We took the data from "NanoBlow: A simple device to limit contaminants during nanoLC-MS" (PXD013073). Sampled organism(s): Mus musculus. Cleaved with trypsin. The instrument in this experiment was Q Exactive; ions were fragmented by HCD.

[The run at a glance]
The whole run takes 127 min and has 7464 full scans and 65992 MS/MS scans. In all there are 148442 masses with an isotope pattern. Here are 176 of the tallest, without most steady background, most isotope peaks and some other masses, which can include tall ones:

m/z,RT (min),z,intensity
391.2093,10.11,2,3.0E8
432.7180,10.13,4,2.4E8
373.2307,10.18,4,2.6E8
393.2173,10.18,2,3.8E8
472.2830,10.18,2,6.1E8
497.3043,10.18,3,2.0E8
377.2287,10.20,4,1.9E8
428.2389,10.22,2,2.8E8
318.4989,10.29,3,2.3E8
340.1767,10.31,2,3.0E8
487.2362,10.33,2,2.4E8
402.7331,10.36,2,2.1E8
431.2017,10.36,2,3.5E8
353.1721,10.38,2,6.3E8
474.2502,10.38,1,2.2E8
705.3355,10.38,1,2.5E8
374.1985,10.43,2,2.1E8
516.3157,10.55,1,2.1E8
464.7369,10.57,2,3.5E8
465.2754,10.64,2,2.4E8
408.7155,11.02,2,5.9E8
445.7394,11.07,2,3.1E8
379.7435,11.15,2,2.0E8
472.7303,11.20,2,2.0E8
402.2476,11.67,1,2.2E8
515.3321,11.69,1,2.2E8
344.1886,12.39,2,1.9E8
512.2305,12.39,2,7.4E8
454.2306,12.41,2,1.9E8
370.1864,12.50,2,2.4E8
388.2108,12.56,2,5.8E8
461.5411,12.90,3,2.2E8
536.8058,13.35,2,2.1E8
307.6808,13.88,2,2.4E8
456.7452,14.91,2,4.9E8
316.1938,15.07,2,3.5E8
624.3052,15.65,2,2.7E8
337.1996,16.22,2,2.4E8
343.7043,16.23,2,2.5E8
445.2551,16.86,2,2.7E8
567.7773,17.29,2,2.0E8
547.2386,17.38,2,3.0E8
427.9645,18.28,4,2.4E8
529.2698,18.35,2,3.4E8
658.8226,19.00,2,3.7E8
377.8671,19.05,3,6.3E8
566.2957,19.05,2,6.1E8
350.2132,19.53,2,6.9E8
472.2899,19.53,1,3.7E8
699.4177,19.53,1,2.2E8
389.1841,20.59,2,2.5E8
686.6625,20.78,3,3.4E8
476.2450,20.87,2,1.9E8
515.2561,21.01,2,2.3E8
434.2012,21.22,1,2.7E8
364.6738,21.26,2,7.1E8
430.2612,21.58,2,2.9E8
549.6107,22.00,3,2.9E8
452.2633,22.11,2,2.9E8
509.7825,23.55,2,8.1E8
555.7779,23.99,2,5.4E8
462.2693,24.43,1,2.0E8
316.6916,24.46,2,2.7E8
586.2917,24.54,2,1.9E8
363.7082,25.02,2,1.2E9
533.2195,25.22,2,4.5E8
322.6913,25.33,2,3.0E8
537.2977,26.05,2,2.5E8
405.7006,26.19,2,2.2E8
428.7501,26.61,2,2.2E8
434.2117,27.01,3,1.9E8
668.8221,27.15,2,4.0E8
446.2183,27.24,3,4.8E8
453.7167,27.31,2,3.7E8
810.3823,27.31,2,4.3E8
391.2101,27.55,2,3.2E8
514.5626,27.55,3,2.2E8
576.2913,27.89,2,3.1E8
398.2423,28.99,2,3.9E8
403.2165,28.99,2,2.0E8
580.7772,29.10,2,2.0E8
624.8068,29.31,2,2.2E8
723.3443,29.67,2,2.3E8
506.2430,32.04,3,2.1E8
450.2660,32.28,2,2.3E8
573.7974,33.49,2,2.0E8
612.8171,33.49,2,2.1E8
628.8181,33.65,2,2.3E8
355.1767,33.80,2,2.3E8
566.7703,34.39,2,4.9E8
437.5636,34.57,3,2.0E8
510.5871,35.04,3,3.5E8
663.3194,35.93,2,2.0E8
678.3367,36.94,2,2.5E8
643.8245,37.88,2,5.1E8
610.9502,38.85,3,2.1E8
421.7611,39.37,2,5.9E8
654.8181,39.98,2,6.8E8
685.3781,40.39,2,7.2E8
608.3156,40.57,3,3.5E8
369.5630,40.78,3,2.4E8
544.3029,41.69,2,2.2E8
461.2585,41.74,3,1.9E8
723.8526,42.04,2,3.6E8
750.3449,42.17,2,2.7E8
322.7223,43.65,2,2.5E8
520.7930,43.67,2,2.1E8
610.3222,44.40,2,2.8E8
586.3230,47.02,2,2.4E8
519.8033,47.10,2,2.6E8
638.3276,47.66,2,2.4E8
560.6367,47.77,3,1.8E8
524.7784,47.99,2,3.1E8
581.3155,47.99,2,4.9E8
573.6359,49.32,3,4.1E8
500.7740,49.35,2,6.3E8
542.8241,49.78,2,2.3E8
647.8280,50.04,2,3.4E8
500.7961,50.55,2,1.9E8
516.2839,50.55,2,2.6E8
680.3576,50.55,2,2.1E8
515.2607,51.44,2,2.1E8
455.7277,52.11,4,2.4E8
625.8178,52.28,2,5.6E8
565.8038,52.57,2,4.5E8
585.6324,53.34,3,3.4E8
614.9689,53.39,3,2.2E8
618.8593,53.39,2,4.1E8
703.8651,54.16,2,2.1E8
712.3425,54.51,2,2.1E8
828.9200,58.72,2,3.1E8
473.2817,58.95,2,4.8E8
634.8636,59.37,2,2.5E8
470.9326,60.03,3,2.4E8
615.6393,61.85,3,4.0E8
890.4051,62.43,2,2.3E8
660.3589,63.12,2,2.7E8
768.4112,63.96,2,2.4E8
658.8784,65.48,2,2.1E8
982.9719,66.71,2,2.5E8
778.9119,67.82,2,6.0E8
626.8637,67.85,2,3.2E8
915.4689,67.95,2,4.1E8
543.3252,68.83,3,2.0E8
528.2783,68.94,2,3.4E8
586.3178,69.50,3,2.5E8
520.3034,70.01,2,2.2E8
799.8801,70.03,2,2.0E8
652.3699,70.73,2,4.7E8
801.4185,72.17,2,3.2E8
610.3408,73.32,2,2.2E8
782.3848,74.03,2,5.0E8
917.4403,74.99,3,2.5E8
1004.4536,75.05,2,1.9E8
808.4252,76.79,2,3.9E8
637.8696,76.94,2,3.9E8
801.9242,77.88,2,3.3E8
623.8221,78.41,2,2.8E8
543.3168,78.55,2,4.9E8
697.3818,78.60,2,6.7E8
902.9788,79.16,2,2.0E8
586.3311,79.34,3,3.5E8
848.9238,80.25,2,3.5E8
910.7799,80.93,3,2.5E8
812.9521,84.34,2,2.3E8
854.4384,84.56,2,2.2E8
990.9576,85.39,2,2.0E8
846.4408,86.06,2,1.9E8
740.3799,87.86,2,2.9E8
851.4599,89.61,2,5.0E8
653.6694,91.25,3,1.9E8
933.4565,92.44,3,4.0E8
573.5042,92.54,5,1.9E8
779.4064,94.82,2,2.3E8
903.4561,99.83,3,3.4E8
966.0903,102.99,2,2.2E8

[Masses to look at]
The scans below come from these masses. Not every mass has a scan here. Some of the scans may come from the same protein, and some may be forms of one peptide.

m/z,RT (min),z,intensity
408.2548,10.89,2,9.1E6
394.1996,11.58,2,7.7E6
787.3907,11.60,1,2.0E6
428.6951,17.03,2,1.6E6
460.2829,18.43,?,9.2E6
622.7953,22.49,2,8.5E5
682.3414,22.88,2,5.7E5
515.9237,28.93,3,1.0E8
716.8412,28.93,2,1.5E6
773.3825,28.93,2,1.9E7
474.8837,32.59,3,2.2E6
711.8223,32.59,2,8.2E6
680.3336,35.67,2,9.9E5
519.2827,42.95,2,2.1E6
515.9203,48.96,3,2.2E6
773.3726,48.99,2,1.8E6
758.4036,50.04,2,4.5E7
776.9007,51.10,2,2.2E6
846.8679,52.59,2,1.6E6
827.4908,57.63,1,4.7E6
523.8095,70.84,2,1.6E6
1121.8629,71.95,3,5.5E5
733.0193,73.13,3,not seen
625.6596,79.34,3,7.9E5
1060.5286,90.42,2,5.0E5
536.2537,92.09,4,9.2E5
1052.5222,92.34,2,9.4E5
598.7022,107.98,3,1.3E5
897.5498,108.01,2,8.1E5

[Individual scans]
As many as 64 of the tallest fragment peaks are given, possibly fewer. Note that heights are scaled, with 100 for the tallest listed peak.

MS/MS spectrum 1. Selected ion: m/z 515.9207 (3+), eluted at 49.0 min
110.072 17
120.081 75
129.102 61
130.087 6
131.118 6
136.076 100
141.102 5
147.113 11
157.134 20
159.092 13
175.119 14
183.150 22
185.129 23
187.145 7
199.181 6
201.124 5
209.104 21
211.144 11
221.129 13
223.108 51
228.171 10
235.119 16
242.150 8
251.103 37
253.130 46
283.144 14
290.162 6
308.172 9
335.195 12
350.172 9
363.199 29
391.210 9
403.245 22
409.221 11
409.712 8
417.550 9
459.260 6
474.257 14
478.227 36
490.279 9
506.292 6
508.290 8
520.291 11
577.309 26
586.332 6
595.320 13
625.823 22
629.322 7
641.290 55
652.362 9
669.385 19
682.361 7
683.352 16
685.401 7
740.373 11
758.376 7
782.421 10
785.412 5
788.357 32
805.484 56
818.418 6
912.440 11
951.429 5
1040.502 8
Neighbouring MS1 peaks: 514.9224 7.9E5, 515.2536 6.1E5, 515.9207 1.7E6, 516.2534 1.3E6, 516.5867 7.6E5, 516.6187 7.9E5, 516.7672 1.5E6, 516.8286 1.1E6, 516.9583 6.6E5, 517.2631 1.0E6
Peaks accounted for: y1 = 175.119, y3 = 363.199, y4 = 478.227, y5 = 641.290, y6 = 788.357, y7 = 951.429, b2 = 209.104, b3 = 308.172, b4 = 409.221, b5 = 508.290, b6 = 595.320, b3-H2O = 290.162, b4-H2O = 391.210, b5-H2O = 490.279, b6-H2O = 577.309, b7-H2O = 740.373, int(VT) = 201.124, int(SY-CO) = 223.108, int(SY) = 251.103, int(VSY) = 350.172, imm. H = 110.072, imm. F = 120.081, imm. Y = 136.076
Putative peptide: HAVTVSYFYDSTR
Confidence in the match: 0.99
Source protein: Homer protein homolog 1 (Homer1, Q9Z2Y3)

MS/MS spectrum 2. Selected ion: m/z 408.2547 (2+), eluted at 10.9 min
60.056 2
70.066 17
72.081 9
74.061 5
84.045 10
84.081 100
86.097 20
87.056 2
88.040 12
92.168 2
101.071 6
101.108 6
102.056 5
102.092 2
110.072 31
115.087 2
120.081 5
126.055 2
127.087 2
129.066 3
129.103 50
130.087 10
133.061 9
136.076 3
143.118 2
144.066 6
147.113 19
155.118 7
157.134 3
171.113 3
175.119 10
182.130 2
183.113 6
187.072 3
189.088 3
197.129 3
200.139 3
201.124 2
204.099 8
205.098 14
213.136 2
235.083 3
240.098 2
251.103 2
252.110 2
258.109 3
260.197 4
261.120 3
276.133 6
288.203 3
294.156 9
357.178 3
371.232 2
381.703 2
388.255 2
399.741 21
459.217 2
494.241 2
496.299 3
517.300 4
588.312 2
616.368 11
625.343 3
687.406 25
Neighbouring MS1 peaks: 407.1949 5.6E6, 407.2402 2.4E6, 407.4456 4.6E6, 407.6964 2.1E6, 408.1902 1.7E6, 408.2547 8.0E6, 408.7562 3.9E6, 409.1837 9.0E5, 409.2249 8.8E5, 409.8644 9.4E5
Peaks accounted for: y1 = 147.113, y2 = 260.197, y3 = 388.255, y4 = 517.300, y5 = 616.368, y6 = 687.406, b2 = 200.139, y1-H2O = 129.103, y1-NH3 = 130.087, y3-NH3 = 371.232, b2-H2O = 182.130, b2-NH3 = 183.113, a1 = 101.108, precursor-NH3++ = 399.741, int(VEQ) = 357.178, imm. V = 72.081, imm. E-H2O = 84.045, imm. K-NH3 = 84.081, imm. L/I = 86.097, imm. Q = 101.071, imm. E = 102.056
Putative peptide: KAVEQLK
Confidence in the match: 0.99
Source protein: Guanine nucleotide-binding protein G(I)/G(S)/G(O) subunit gamma-4 (Gng4, P50153)

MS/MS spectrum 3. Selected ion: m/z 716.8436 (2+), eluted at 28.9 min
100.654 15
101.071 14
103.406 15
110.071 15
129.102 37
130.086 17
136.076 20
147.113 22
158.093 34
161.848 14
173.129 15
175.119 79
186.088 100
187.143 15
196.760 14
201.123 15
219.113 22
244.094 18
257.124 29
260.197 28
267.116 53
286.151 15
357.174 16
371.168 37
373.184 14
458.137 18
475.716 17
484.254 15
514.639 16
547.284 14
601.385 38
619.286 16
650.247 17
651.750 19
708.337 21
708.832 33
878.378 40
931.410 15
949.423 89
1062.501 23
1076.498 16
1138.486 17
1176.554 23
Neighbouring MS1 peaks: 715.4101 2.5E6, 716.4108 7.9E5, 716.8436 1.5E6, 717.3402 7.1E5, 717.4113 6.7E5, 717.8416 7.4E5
Peaks accounted for: y1 = 147.113, y4 = 547.284, y7 = 878.378, y8 = 949.423, y9 = 1062.501, y10 = 1176.554, b2 = 186.088, b3 = 257.124, b4 = 371.168, b5 = 484.254, y1-H2O = 129.102, y1-NH3 = 130.086, y8-H2O = 931.410, a2 = 158.093, int(ER) = 286.151
Putative peptide: NAANIATDDERDK
Confidence in the match: 0.99
Source protein: Sodium/potassium-transporting ATPase subunit beta-2 (Atp1b2, P14231)

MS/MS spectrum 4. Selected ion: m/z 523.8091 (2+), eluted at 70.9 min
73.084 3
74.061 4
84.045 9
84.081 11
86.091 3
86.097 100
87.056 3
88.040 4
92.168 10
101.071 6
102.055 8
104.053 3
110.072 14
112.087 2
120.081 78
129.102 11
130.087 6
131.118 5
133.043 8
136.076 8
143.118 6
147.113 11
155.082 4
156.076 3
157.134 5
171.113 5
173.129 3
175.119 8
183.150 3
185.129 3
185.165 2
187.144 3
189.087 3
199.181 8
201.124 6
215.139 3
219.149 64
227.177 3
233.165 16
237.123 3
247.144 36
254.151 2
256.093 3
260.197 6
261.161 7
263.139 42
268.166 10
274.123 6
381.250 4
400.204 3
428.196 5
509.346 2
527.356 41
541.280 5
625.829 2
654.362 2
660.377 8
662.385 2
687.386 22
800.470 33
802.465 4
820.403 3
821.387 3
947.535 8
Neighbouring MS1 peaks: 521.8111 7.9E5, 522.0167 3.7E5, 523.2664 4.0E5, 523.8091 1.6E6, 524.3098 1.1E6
Peaks accounted for: y1 = 147.113, y2 = 260.197, y5 = 527.356, y6 = 687.386, y7 = 800.470, y8 = 947.535, b2 = 247.144, y1-H2O = 129.102, y1-NH3 = 130.087, a2 = 219.149, int(GL-CO) = 143.118, int(PG) = 155.082, int(GL) = 171.113, int(LL-CO) = 199.181, int(LL) = 227.177, int(FL-CO) = 233.165, int(FL) = 261.161, int(PGL) = 268.166, int(LC[Carbamidomethyl]) = 274.123, int(PGLL) = 381.250, int(LC[Carbamidomethyl]PG) = 428.196, imm. K-NH3 = 84.081, imm. L/I = 86.097, imm. F = 120.081, imm. C(cam) = 133.043
Putative peptide: VFLC[Carbamidomethyl]PGLLK
Confidence in the match: 0.99
Source protein: Adhesion G protein-coupled receptor L3 (Adgrl3, Q80TS3)

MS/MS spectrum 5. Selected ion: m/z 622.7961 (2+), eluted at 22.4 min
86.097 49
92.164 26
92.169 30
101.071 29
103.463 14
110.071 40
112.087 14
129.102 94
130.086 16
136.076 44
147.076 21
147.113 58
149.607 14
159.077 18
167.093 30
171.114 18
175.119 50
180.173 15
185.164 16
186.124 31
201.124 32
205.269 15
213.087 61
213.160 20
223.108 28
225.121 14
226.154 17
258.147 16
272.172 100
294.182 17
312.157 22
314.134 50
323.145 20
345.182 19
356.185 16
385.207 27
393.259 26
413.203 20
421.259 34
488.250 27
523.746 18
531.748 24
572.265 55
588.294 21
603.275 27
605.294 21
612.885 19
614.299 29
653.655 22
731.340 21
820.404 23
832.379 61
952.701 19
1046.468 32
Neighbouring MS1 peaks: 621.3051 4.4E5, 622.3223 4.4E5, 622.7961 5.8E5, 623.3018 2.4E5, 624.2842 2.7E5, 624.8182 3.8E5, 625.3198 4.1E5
Peaks accounted for: y1 = 175.119, y2 = 272.172, y4 = 488.250, y5 = 603.275, y6 = 731.340, y7 = 832.379, y9 = 1046.468, y9++ = 523.746, y10++ = 572.265, b3 = 314.134, b4 = 413.203, a2 = 171.114, a4 = 385.207, int(PDV) = 312.157, imm. Q = 101.071, imm. R-NH3 = 112.087
Putative peptide: TPDVTQN[Deamidated]SEPR
Confidence in the match: 0.98
Source protein: Homer protein homolog 1 (Homer1, Q9Z2Y3)

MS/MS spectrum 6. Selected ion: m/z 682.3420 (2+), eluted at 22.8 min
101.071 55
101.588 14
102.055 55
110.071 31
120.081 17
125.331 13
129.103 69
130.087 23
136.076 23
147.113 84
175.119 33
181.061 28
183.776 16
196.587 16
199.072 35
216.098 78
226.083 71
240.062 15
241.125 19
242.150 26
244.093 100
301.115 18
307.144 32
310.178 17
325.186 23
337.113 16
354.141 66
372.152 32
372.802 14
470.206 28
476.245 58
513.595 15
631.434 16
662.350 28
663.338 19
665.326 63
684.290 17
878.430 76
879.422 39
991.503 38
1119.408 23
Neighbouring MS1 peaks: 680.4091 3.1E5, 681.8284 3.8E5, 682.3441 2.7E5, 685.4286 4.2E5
Peaks accounted for: y1 = 147.113, y4 = 476.245, y6 = 662.350, y8 = 878.430, y9 = 991.503, b2 = 244.093, b3 = 372.152, y1-H2O = 129.103, y1-NH3 = 130.087, b2-H2O = 226.083, b3-H2O = 354.141, b6-NH3 = 684.290, a1 = 102.055, a2 = 216.098, int(QL) = 242.150, imm. Q = 101.071
Putative peptide: ENQLSESVSQNK selected as M+1
Confidence in the match: 0.99
Source protein: RUN domain-containing protein 3B (Rundc3b, Q6PDC0)

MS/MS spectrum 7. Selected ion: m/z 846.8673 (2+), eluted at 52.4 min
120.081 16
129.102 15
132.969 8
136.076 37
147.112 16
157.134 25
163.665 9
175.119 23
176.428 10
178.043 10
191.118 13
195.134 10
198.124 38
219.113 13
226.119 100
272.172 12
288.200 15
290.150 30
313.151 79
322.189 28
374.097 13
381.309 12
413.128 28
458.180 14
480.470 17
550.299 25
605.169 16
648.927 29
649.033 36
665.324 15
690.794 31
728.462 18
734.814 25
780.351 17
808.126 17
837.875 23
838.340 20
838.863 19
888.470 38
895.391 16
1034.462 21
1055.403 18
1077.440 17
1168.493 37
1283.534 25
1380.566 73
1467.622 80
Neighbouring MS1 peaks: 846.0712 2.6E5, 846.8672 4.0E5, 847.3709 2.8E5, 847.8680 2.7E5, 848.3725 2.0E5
Peaks accounted for: y1 = 175.119, y2 = 322.189, y4 = 550.299, y5 = 665.324, y6 = 780.351, y7 = 895.391, y8 = 1055.403, y9 = 1168.493, y10 = 1283.534, y11 = 1380.566, y11++ = 690.794, y12 = 1467.622, b2 = 226.119, b3 = 313.151, a2 = 198.124, precursor-NH3++ = 838.340, imm. F = 120.081
Putative peptide: PQSPDLC[Carbamidomethyl]DDDVEFR
Confidence in the match: 0.99
Source protein: Septin-4 (Septin4, P28661)

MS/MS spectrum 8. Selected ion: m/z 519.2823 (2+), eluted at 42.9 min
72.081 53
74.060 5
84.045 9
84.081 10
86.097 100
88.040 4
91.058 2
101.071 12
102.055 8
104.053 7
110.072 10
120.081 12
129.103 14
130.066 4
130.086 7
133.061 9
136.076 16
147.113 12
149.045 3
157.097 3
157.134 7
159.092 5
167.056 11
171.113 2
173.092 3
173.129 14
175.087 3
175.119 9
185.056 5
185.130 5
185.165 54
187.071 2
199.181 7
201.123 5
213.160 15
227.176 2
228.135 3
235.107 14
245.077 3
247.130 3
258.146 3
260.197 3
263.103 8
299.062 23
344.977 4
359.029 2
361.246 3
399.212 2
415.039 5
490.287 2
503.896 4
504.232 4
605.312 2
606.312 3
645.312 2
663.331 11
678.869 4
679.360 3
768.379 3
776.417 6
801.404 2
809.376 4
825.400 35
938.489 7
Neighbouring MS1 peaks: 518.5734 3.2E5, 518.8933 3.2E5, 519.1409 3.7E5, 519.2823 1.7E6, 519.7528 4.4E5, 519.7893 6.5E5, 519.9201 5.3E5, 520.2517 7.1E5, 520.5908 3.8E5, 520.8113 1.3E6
Peaks accounted for: y1 = 147.113, y2 = 260.197, y3 = 361.246, y4 = 490.287, y5 = 605.312, y6 = 768.379, y7 = 825.400, y8 = 938.489, b2 = 213.160, y1-H2O = 129.103, y1-NH3 = 130.086, a2 = 185.165, int(LG) = 171.113, int(DE) = 245.077, imm. V = 72.081, imm. T = 74.060, imm. E-H2O = 84.045, imm. K-NH3 = 84.081, imm. L/I = 86.097, imm. D = 88.040, imm. E = 102.055, imm. Y = 136.076
Putative peptide: VLGYDETIK
Confidence in the match: 0.99
Source protein: Isoform 7 of PALM2-AKAP2 fusion protein (Pakap, O54931-7)

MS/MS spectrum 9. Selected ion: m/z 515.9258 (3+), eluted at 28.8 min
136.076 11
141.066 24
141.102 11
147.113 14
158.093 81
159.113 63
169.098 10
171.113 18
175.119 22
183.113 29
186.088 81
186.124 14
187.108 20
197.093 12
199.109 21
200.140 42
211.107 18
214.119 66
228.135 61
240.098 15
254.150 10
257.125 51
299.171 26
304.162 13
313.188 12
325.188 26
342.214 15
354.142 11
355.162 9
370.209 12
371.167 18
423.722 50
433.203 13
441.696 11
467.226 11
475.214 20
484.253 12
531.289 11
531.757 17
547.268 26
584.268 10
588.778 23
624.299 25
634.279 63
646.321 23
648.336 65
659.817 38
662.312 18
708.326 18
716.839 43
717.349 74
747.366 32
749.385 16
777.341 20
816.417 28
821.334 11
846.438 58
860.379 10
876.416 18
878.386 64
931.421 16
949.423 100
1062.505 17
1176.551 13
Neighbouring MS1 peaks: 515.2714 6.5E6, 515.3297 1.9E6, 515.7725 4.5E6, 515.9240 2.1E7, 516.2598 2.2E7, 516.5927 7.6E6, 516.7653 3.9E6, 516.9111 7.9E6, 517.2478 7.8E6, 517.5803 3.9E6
Relative to scan 3, this peptide measures about 113.08 Da heavier. The two peak together, so the shorter may have broken off the longer in the ion source. Shared peaks include that scan's y1, y7, y8, y9 and y10. Moved by the same mass: that scan's b2 to 299.171 (b3 here), b3 to 370.209 (b4 here), b4 to 484.253 (b5 here).
Peaks accounted for: y1 = 147.113, y5 = 662.312, y6 = 777.341, y7 = 878.386, y8 = 949.423, y8++ = 475.214, y9 = 1062.505, y9++ = 531.757, y10 = 1176.551, y10++ = 588.778, y11++ = 624.299, y12++ = 659.817, y13++ = 716.839, b2 = 228.135, b3 = 299.171, b4 = 370.209, b5 = 484.253, y7-H2O = 860.379, y8-H2O = 931.421, y13-NH3++ = 708.326, b2-NH3 = 211.107, b5-NH3 = 467.226, a2 = 200.140, a4 = 342.214, int(NAA) = 257.125, int(NAAN) = 371.167
Putative peptide: INAANIATDDERDK
Confidence in the match: 0.99
Source protein: Sodium/potassium-transporting ATPase subunit beta-2 (Atp1b2, P14231)

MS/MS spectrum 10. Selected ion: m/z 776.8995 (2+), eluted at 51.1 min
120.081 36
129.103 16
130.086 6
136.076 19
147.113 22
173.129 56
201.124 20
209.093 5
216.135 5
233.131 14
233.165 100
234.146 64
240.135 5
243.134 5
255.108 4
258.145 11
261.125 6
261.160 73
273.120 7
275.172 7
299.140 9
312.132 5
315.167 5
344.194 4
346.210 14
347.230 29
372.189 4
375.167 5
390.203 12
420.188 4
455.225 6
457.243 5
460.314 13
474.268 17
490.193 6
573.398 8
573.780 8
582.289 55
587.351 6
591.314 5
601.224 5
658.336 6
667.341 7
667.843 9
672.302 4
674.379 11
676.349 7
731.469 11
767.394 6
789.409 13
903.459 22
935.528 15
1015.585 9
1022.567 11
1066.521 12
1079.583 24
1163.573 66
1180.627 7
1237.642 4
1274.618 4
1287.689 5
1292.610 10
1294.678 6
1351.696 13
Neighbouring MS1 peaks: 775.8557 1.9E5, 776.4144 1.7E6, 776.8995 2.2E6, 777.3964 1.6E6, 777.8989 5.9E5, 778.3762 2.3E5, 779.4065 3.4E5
Peaks accounted for: y1 = 147.113, y2 = 275.172, y3 = 346.210, y4 = 474.268, y5 = 587.351, y6 = 674.379, y7 = 789.409, y8 = 903.459, y9 = 1066.521, y10 = 1163.573, y10++ = 582.289, y11 = 1292.610, b2 = 261.160, b3 = 390.203, y1-H2O = 129.103, y1-NH3 = 130.086, y2-NH3 = 258.145, y4-NH3 = 457.243, y10-NH3++ = 573.780, b3-H2O = 372.189, a2 = 233.165, int(SI-CO) = 173.129, int(SI) = 201.124, int(PY-CO) = 233.131, int(LE) = 243.134, int(PY) = 261.125, int(PYN) = 375.167, int(PYND) = 490.193, imm. F = 120.081, imm. Y = 136.076
Putative peptide: FLEPYNDSIQAQK
Confidence in the match: 0.90
Source protein: Sodium/potassium-transporting ATPase subunit beta-2 (Atp1b2, P14231)

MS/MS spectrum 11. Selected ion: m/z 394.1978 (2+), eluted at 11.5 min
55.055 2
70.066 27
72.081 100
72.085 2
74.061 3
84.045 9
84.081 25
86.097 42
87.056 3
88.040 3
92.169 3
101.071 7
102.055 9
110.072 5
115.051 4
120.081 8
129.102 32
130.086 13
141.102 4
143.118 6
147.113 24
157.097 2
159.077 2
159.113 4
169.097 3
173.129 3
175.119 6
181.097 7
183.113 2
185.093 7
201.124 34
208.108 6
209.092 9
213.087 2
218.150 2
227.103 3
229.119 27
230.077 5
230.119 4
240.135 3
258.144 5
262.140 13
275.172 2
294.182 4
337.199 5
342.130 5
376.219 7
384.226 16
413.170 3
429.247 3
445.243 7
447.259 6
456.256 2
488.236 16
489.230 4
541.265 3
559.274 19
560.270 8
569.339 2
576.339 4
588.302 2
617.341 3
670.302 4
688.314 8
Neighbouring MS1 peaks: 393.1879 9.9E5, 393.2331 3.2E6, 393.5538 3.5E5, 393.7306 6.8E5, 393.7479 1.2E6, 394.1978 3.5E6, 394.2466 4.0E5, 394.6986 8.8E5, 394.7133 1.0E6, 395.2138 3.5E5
Peaks accounted for: y1 = 147.113, y2 = 262.140, y4 = 488.236, y5 = 559.274, y6 = 688.314, b2 = 229.119, y1-H2O = 129.102, y1-NH3 = 130.086, y5-H2O = 541.265, y6-H2O = 670.302, a2 = 201.124, int(AP-CO) = 141.102, int(AP) = 169.097, int(PE-H2O) = 209.092, int(PE) = 227.103, int(PED) = 342.130, int(APED) = 413.170, imm. P = 70.066, imm. V = 72.081, imm. E-H2O = 84.045, imm. K-NH3 = 84.081, imm. D = 88.040, imm. E = 102.055
Putative peptide: VEAPEDK
Confidence in the match: 0.98
Source protein: Heat shock 70 kDa protein 4L (Hspa4l, P48722)

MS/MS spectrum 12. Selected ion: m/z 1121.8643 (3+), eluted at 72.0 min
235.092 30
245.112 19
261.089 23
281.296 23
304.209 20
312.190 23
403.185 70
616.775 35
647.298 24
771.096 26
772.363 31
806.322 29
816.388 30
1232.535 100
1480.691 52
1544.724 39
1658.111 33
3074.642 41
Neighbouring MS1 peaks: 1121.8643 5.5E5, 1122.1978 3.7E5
Peaks accounted for: y7 = 806.322, y11 = 1232.535, y11++ = 616.775, y14++ = 772.363, b2 = 261.089, int(PLT) = 312.190
Putative peptide: MELTSTPSQESAGGDLQSPLTPESINGTDDER selected as M+1
Confidence in the match: 0.55
Source protein: Homer protein homolog 1 (Homer1, Q9Z2Y3), if the peptide is right

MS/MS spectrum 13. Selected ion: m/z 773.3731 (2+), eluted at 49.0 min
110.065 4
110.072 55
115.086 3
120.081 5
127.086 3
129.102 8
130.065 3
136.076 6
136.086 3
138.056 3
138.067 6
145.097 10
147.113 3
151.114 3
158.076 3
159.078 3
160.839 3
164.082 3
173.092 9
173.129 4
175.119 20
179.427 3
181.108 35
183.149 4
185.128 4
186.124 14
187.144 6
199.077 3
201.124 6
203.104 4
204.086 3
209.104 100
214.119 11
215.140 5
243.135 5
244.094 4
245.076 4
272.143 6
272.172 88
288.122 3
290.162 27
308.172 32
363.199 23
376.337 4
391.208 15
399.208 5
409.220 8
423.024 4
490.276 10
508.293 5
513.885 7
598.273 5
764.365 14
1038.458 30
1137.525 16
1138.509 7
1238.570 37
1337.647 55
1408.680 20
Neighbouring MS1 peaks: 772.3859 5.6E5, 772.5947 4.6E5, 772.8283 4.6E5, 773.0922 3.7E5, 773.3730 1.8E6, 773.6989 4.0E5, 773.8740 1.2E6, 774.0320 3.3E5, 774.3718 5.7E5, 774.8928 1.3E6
The same neutral mass as scan 1, in a different charge state and at about the same time. The peaks in common include scan 1's b2, b3, b4, b5, y1 and y3.
Peaks accounted for: y1 = 175.119, y3 = 363.199, y8 = 1038.458, y9 = 1137.525, y10 = 1238.570, y11 = 1337.647, y12 = 1408.680, b2 = 209.104, b3 = 308.172, b4 = 409.220, b5 = 508.293, b3-H2O = 290.162, b4-H2O = 391.208, b5-H2O = 490.276, a2 = 181.108, precursor-H2O++ = 764.365, int(VT-CO) = 173.129, int(VT) = 201.124, imm. H = 110.072, imm. F = 120.081, imm. Y = 136.076
Putative peptide: HAVTVSYFYDSTR
Confidence in the match: 0.99
Source protein: Homer protein homolog 1 (Homer1, Q9Z2Y3)

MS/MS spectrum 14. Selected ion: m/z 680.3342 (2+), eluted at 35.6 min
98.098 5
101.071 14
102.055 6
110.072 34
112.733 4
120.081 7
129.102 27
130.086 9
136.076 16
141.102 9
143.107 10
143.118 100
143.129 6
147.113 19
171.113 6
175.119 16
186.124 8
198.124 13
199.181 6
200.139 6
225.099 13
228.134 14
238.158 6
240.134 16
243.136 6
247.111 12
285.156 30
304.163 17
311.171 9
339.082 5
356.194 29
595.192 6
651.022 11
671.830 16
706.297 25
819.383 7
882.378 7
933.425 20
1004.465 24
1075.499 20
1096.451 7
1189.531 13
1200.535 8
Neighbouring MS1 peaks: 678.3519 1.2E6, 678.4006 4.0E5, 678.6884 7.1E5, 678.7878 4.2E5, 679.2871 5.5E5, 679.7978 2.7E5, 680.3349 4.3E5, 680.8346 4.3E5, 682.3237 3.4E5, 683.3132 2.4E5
Peaks accounted for: y1 = 175.119, y2 = 304.163, y6 = 706.297, y7 = 819.383, y8 = 933.425, y9 = 1004.465, y10 = 1075.499, y11 = 1189.531, b1 = 171.113, b2 = 285.156, b3 = 356.194, a1 = 143.118, int(NI-CO) = 200.139, int(NI) = 228.134, imm. E = 102.055
Putative peptide: [Carbamidomethyl]-INAANIATDDER
Confidence in the match: 0.85
Source protein: Sodium/potassium-transporting ATPase subunit beta-2 (Atp1b2, P14231)

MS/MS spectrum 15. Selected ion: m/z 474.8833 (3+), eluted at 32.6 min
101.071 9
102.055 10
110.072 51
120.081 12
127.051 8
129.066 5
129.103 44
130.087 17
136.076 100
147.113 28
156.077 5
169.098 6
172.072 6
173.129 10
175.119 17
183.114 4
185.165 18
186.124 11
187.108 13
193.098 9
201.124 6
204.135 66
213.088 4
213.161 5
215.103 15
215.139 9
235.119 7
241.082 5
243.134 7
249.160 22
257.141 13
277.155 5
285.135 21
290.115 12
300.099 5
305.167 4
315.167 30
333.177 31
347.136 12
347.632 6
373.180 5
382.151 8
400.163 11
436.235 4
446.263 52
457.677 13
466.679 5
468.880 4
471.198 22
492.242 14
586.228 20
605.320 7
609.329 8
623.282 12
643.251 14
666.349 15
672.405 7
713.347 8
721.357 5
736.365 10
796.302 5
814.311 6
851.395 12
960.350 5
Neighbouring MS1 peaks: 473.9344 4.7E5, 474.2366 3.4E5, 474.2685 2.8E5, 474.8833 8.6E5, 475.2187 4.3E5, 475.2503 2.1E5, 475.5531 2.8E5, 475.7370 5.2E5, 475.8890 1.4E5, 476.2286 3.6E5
Peaks accounted for: y1 = 147.113, y2 = 204.135, y3 = 333.177, y4 = 446.263, y5 = 609.329, y5++ = 305.167, y6 = 666.349, b2 = 285.135, b3 = 400.163, b4 = 471.198, b5 = 586.228, b6 = 643.251, b8 = 814.311, y1-H2O = 129.103, y1-NH3 = 130.087, y2-H2O = 186.124, y2-NH3 = 187.108, y3-H2O = 315.167, b3-H2O = 382.151, b8-H2O = 796.302, b9-NH3 = 960.350, a2 = 257.141, precursor-H2O+++ = 468.880, int(GN) = 172.072, int(IE-CO) = 215.139, int(IE) = 243.134, int(YI-CO) = 249.160, int(YI) = 277.155, imm. E = 102.055, imm. H = 110.072, imm. F = 120.081, imm. Y = 136.076
Putative peptide: HFDADGNGYIEGK
Confidence in the match: 0.99
Source protein: Calretinin (Calb2, Q08331)
Likely also present: VDLMTSER (2+, m/z 475.74): y1 = 175.119, b2 = 215.103, y4 = 492.242, y5 = 623.282, y6 = 736.365, y7 = 851.395

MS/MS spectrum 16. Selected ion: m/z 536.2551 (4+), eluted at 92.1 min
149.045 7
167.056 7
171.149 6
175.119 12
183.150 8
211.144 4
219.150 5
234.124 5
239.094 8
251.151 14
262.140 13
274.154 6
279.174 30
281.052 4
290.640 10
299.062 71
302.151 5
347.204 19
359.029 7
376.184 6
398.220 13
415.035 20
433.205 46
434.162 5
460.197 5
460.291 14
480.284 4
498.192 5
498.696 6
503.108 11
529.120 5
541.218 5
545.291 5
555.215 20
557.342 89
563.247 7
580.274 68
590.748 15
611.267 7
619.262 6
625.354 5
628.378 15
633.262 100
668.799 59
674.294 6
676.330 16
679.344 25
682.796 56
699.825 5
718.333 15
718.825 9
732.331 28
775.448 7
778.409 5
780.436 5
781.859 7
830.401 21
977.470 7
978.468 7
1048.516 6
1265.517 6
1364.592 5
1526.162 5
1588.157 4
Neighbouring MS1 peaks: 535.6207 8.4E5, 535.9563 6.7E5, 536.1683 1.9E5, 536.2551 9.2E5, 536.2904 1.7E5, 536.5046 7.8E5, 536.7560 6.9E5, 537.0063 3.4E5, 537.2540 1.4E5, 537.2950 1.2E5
Peaks accounted for: y2 = 262.140, y3 = 376.184, y4 = 433.205, y5 = 580.274, y5++ = 290.640, y6 = 679.344, y7 = 778.409, y18++ = 977.470, b12 = 1265.517, b13 = 1364.592, y5-NH3 = 563.247
Putative peptide: GMSLNLEPDNVGVVVFGNDK and a calcium ion in place of two protons (+37.947 Da), position not fixed by the fragments
Confidence in the match: 0.40
Source protein: ATP synthase F(1) complex subunit alpha, mitochondrial (Atp5f1a, Q03265), if the peptide is right

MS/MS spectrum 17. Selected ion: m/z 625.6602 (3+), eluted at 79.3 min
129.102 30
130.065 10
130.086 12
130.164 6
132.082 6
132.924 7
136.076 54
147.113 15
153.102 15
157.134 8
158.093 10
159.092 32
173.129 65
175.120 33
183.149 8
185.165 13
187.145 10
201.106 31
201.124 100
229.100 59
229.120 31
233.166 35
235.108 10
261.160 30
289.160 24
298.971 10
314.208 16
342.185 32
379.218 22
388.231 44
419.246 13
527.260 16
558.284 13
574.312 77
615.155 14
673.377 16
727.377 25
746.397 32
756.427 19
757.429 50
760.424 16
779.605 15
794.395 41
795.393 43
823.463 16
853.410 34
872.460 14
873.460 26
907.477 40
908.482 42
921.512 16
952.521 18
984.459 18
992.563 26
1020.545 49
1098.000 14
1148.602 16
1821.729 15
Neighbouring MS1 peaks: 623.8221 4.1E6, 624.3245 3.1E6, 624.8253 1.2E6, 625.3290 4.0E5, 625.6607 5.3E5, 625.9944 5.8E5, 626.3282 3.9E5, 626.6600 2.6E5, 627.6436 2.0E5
Peaks accounted for: y1 = 175.120, y3 = 289.160, y4 = 388.231, y5 = 574.312, y6 = 673.377, y7 = 760.424, y8 = 907.477, y11 = 1148.602, b2 = 201.124, b3 = 314.208, b6 = 727.377, b10++ = 558.284, y1-NH3 = 158.093, a2 = 173.129, int(LFHE) = 527.260, imm. W = 159.092, y8 iso1 = 908.482
Putative peptide: TVLFHEPGSFSVWVGGR
Confidence in the match: 0.99
Source protein: Semaphorin-7A (Sema7a, Q9QUR8)

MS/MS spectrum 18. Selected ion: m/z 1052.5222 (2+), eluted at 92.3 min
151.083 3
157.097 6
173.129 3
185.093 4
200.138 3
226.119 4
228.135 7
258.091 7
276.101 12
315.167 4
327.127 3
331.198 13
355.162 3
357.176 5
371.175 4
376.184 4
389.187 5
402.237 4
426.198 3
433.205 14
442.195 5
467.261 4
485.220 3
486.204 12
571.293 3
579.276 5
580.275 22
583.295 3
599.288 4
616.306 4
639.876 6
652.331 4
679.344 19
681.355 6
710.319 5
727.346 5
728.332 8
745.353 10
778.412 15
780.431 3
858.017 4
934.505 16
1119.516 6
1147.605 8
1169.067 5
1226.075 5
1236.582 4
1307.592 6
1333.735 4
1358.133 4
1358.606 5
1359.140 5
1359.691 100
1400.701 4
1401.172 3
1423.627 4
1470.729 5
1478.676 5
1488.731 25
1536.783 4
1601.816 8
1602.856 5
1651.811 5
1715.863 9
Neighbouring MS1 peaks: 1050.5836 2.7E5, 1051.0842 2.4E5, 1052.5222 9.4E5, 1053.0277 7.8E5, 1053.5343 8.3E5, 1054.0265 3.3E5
Peaks accounted for: y3 = 376.184, y4 = 433.205, y5 = 580.275, y6 = 679.344, y7 = 778.412, y9 = 934.505, y11 = 1147.605, y13 = 1359.691, y14 = 1488.731, y15 = 1601.816, y16 = 1715.863, b3 = 276.101, b4 = 389.187, b6 = 616.306, b7 = 745.353, y14-H2O = 1470.729, b3-H2O = 258.091, b4-H2O = 371.175, b5-H2O = 485.220, b5-NH3 = 486.204, b6-NH3 = 599.288, b7-H2O = 727.346, b7-NH3 = 728.332, int(VG) = 157.097, int(LN-CO) = 200.138, int(LN) = 228.135, int(SLN) = 315.167, int(NLE) = 357.176, int(PDNV) = 426.198
Putative peptide: GMSLNLEPDNVGVVVFGNDK
Confidence in the match: 0.99
Source protein: ATP synthase F(1) complex subunit alpha, mitochondrial (Atp5f1a, Q03265)

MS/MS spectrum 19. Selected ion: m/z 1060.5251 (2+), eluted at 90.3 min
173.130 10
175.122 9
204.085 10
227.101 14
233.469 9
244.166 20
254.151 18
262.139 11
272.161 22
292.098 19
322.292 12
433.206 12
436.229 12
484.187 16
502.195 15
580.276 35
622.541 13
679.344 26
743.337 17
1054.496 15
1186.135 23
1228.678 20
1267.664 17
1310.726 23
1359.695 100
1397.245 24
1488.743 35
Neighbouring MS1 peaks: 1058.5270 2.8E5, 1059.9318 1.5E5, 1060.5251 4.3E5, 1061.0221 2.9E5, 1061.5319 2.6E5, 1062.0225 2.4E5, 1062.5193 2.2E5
Against scan 18, this peptide measures about 16.01 Da heavier. Shared peaks include that scan's y4, y5, y6, y13 and y14.
Peaks accounted for: y2 = 262.139, y4 = 433.206, y5 = 580.276, y6 = 679.344, y13 = 1359.695, y14 = 1488.743, b3 = 292.098, b5-NH3 = 502.195, b7-H2O = 743.337
Putative peptide: GM[Oxidation]SLNLEPDNVGVVVFGNDK
Confidence in the match: 0.90
Source protein: ATP synthase F(1) complex subunit alpha, mitochondrial (Atp5f1a, Q03265)

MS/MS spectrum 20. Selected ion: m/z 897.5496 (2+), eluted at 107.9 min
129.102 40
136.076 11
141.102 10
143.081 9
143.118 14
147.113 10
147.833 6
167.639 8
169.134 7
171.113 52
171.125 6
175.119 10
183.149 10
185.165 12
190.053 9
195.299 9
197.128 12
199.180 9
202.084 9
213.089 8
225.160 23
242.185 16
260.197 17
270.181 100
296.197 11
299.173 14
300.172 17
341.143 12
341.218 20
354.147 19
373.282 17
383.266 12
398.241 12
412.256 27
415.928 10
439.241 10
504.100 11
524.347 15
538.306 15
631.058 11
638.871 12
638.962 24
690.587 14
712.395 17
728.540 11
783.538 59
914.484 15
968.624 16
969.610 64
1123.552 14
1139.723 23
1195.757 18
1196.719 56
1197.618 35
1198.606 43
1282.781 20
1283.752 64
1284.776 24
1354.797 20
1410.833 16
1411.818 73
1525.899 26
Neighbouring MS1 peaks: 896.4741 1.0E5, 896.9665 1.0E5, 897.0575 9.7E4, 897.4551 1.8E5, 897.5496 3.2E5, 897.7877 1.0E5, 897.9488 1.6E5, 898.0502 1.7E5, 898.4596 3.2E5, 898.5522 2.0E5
Peaks accounted for: y1 = 147.113, y2 = 260.197, y3 = 373.282, y7 = 783.538, y9 = 969.610, y12 = 1196.719, y13 = 1283.752, y14 = 1354.797, y15 = 1411.818, b2 = 171.113, b3 = 270.181, b4 = 383.266, b9 = 712.395, y1-H2O = 129.102, a2 = 143.118, a3 = 242.185, int(SGG) = 202.084, int(AVLG) = 341.218, int(PLSLL) = 524.347
Putative peptide: VAVLGASGGIGQ[Deamidated]PLSLLLK
Confidence in the match: 0.95
Source protein: Malate dehydrogenase, mitochondrial (Mdh2, P08249)

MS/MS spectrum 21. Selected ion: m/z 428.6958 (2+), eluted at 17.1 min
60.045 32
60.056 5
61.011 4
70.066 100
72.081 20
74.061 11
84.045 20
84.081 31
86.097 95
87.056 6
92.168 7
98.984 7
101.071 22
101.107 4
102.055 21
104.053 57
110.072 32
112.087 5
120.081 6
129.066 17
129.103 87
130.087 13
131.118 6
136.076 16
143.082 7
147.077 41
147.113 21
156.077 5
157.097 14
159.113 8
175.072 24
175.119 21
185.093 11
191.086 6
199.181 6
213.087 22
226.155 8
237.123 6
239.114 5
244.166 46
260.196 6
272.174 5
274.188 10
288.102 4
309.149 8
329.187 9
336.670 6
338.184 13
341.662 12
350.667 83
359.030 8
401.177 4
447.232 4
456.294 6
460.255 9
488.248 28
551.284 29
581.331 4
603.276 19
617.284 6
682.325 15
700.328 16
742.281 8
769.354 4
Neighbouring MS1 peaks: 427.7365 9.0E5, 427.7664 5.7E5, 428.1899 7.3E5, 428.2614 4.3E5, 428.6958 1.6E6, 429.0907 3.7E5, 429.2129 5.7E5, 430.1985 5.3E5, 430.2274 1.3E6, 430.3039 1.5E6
Peaks accounted for: y1 = 147.113, y2 = 244.166, y5 = 551.284, y6 = 682.325, y6++ = 341.662, y7 = 769.354, b2 = 175.072, y1-H2O = 129.103, y1-NH3 = 130.087, y2-H2O = 226.155, b3-H2O = 288.102, a1 = 60.045, a2 = 147.077, imm. P = 70.066, imm. K-NH3 = 84.081, imm. K = 101.107, imm. M = 104.053, imm. Y = 136.076
Putative peptide: SSMGSYPK
Confidence in the match: 0.99
Source protein: Transcription factor A, mitochondrial (Tfam, P40630)

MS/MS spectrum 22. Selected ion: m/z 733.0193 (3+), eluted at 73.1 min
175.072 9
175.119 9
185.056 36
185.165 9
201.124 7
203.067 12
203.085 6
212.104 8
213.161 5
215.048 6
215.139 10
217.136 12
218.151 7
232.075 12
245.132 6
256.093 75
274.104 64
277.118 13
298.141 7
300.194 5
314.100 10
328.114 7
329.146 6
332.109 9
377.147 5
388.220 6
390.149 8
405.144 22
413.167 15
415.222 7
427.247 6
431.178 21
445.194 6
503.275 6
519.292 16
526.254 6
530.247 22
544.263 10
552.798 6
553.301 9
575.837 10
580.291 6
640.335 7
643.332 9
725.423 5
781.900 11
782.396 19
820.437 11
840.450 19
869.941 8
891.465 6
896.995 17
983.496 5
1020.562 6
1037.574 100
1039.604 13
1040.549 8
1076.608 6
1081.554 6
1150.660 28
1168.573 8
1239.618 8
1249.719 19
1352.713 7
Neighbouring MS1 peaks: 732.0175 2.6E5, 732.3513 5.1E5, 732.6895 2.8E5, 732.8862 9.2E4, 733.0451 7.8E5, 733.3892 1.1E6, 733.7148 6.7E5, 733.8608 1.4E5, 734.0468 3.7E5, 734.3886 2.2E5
Peaks accounted for: y1 = 175.119, y4 = 503.275, y5 = 640.335, y9 = 1081.554, y10 = 1168.573, y11 = 1239.618, y12 = 1352.713, y18++ = 983.496, b2 = 232.075
Putative peptide: AC[Carbamidomethyl]AEQDGILASAEQLHAAWR
Confidence in the match: 0.90
Source protein: Hyaluronan and proteoglycan link protein 4 (Hapln4, Q80WM4)

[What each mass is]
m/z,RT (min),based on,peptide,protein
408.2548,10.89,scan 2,KAVEQLK,Gng4
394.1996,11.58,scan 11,VEAPEDK,Hspa4l
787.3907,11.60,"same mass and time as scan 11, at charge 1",VEAPEDK,Hspa4l
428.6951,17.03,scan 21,SSMGSYPK,Tfam
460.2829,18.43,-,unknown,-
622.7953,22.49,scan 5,TPDVTQN[Deamidated]SEPR,Homer1
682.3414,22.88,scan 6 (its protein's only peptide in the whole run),ENQLSESVSQNK selected as M+1,Rundc3b (rests on one peptide)
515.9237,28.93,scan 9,INAANIATDDERDK,Atp1b2
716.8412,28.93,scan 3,NAANIATDDERDK,Atp1b2
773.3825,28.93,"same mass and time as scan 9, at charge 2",INAANIATDDERDK,Atp1b2
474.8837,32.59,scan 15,HFDADGNGYIEGK,Calb2
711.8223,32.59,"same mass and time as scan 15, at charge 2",HFDADGNGYIEGK,Calb2
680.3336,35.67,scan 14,[Carbamidomethyl]-INAANIATDDER,Atp1b2
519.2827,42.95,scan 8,VLGYDETIK,Pakap
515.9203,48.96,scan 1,HAVTVSYFYDSTR,Homer1
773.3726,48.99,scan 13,HAVTVSYFYDSTR,Homer1
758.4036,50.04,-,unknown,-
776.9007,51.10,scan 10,FLEPYNDSIQAQK,Atp1b2
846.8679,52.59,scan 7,PQSPDLC[Carbamidomethyl]DDDVEFR,Septin4
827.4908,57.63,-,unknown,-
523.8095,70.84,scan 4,VFLC[Carbamidomethyl]PGLLK,Adgrl3
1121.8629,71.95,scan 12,MELTSTPSQESAGGDLQSPLTPESINGTDDER selected as M+1 (uncertain),"Homer1, if the peptide is right"
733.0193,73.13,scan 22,AC[Carbamidomethyl]AEQDGILASAEQLHAAWR,Hapln4
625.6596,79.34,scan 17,TVLFHEPGSFSVWVGGR,Sema7a
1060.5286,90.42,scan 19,GM[Oxidation]SLNLEPDNVGVVVFGNDK,Atp5f1a
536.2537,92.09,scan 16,"GMSLNLEPDNVGVVVFGNDK and a calcium ion in place of two protons (+37.947 Da), position not fixed by the fragments (only a guess)","Atp5f1a, if the peptide is right"
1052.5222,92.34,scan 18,GMSLNLEPDNVGVVVFGNDK,Atp5f1a
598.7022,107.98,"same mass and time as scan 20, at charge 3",VAVLGASGGIGQ[Deamidated]PLSLLLK,Mdh2
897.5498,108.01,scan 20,VAVLGASGGIGQ[Deamidated]PLSLLLK,Mdh2

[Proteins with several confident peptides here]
- Scans 1, 5 and 13: 2 peptides of Homer protein homolog 1 (Homer1, Q9Z2Y3). These scans cover residues 30-42 and 153-163 of its 366 residues. Scan 12 may belong here too.
- Scans 3, 9, 10 and 14: 4 peptides of Sodium/potassium-transporting ATPase subunit beta-2 (Atp1b2, P14231). These scans cover residues 113-125 and 263-276 of its 290 residues.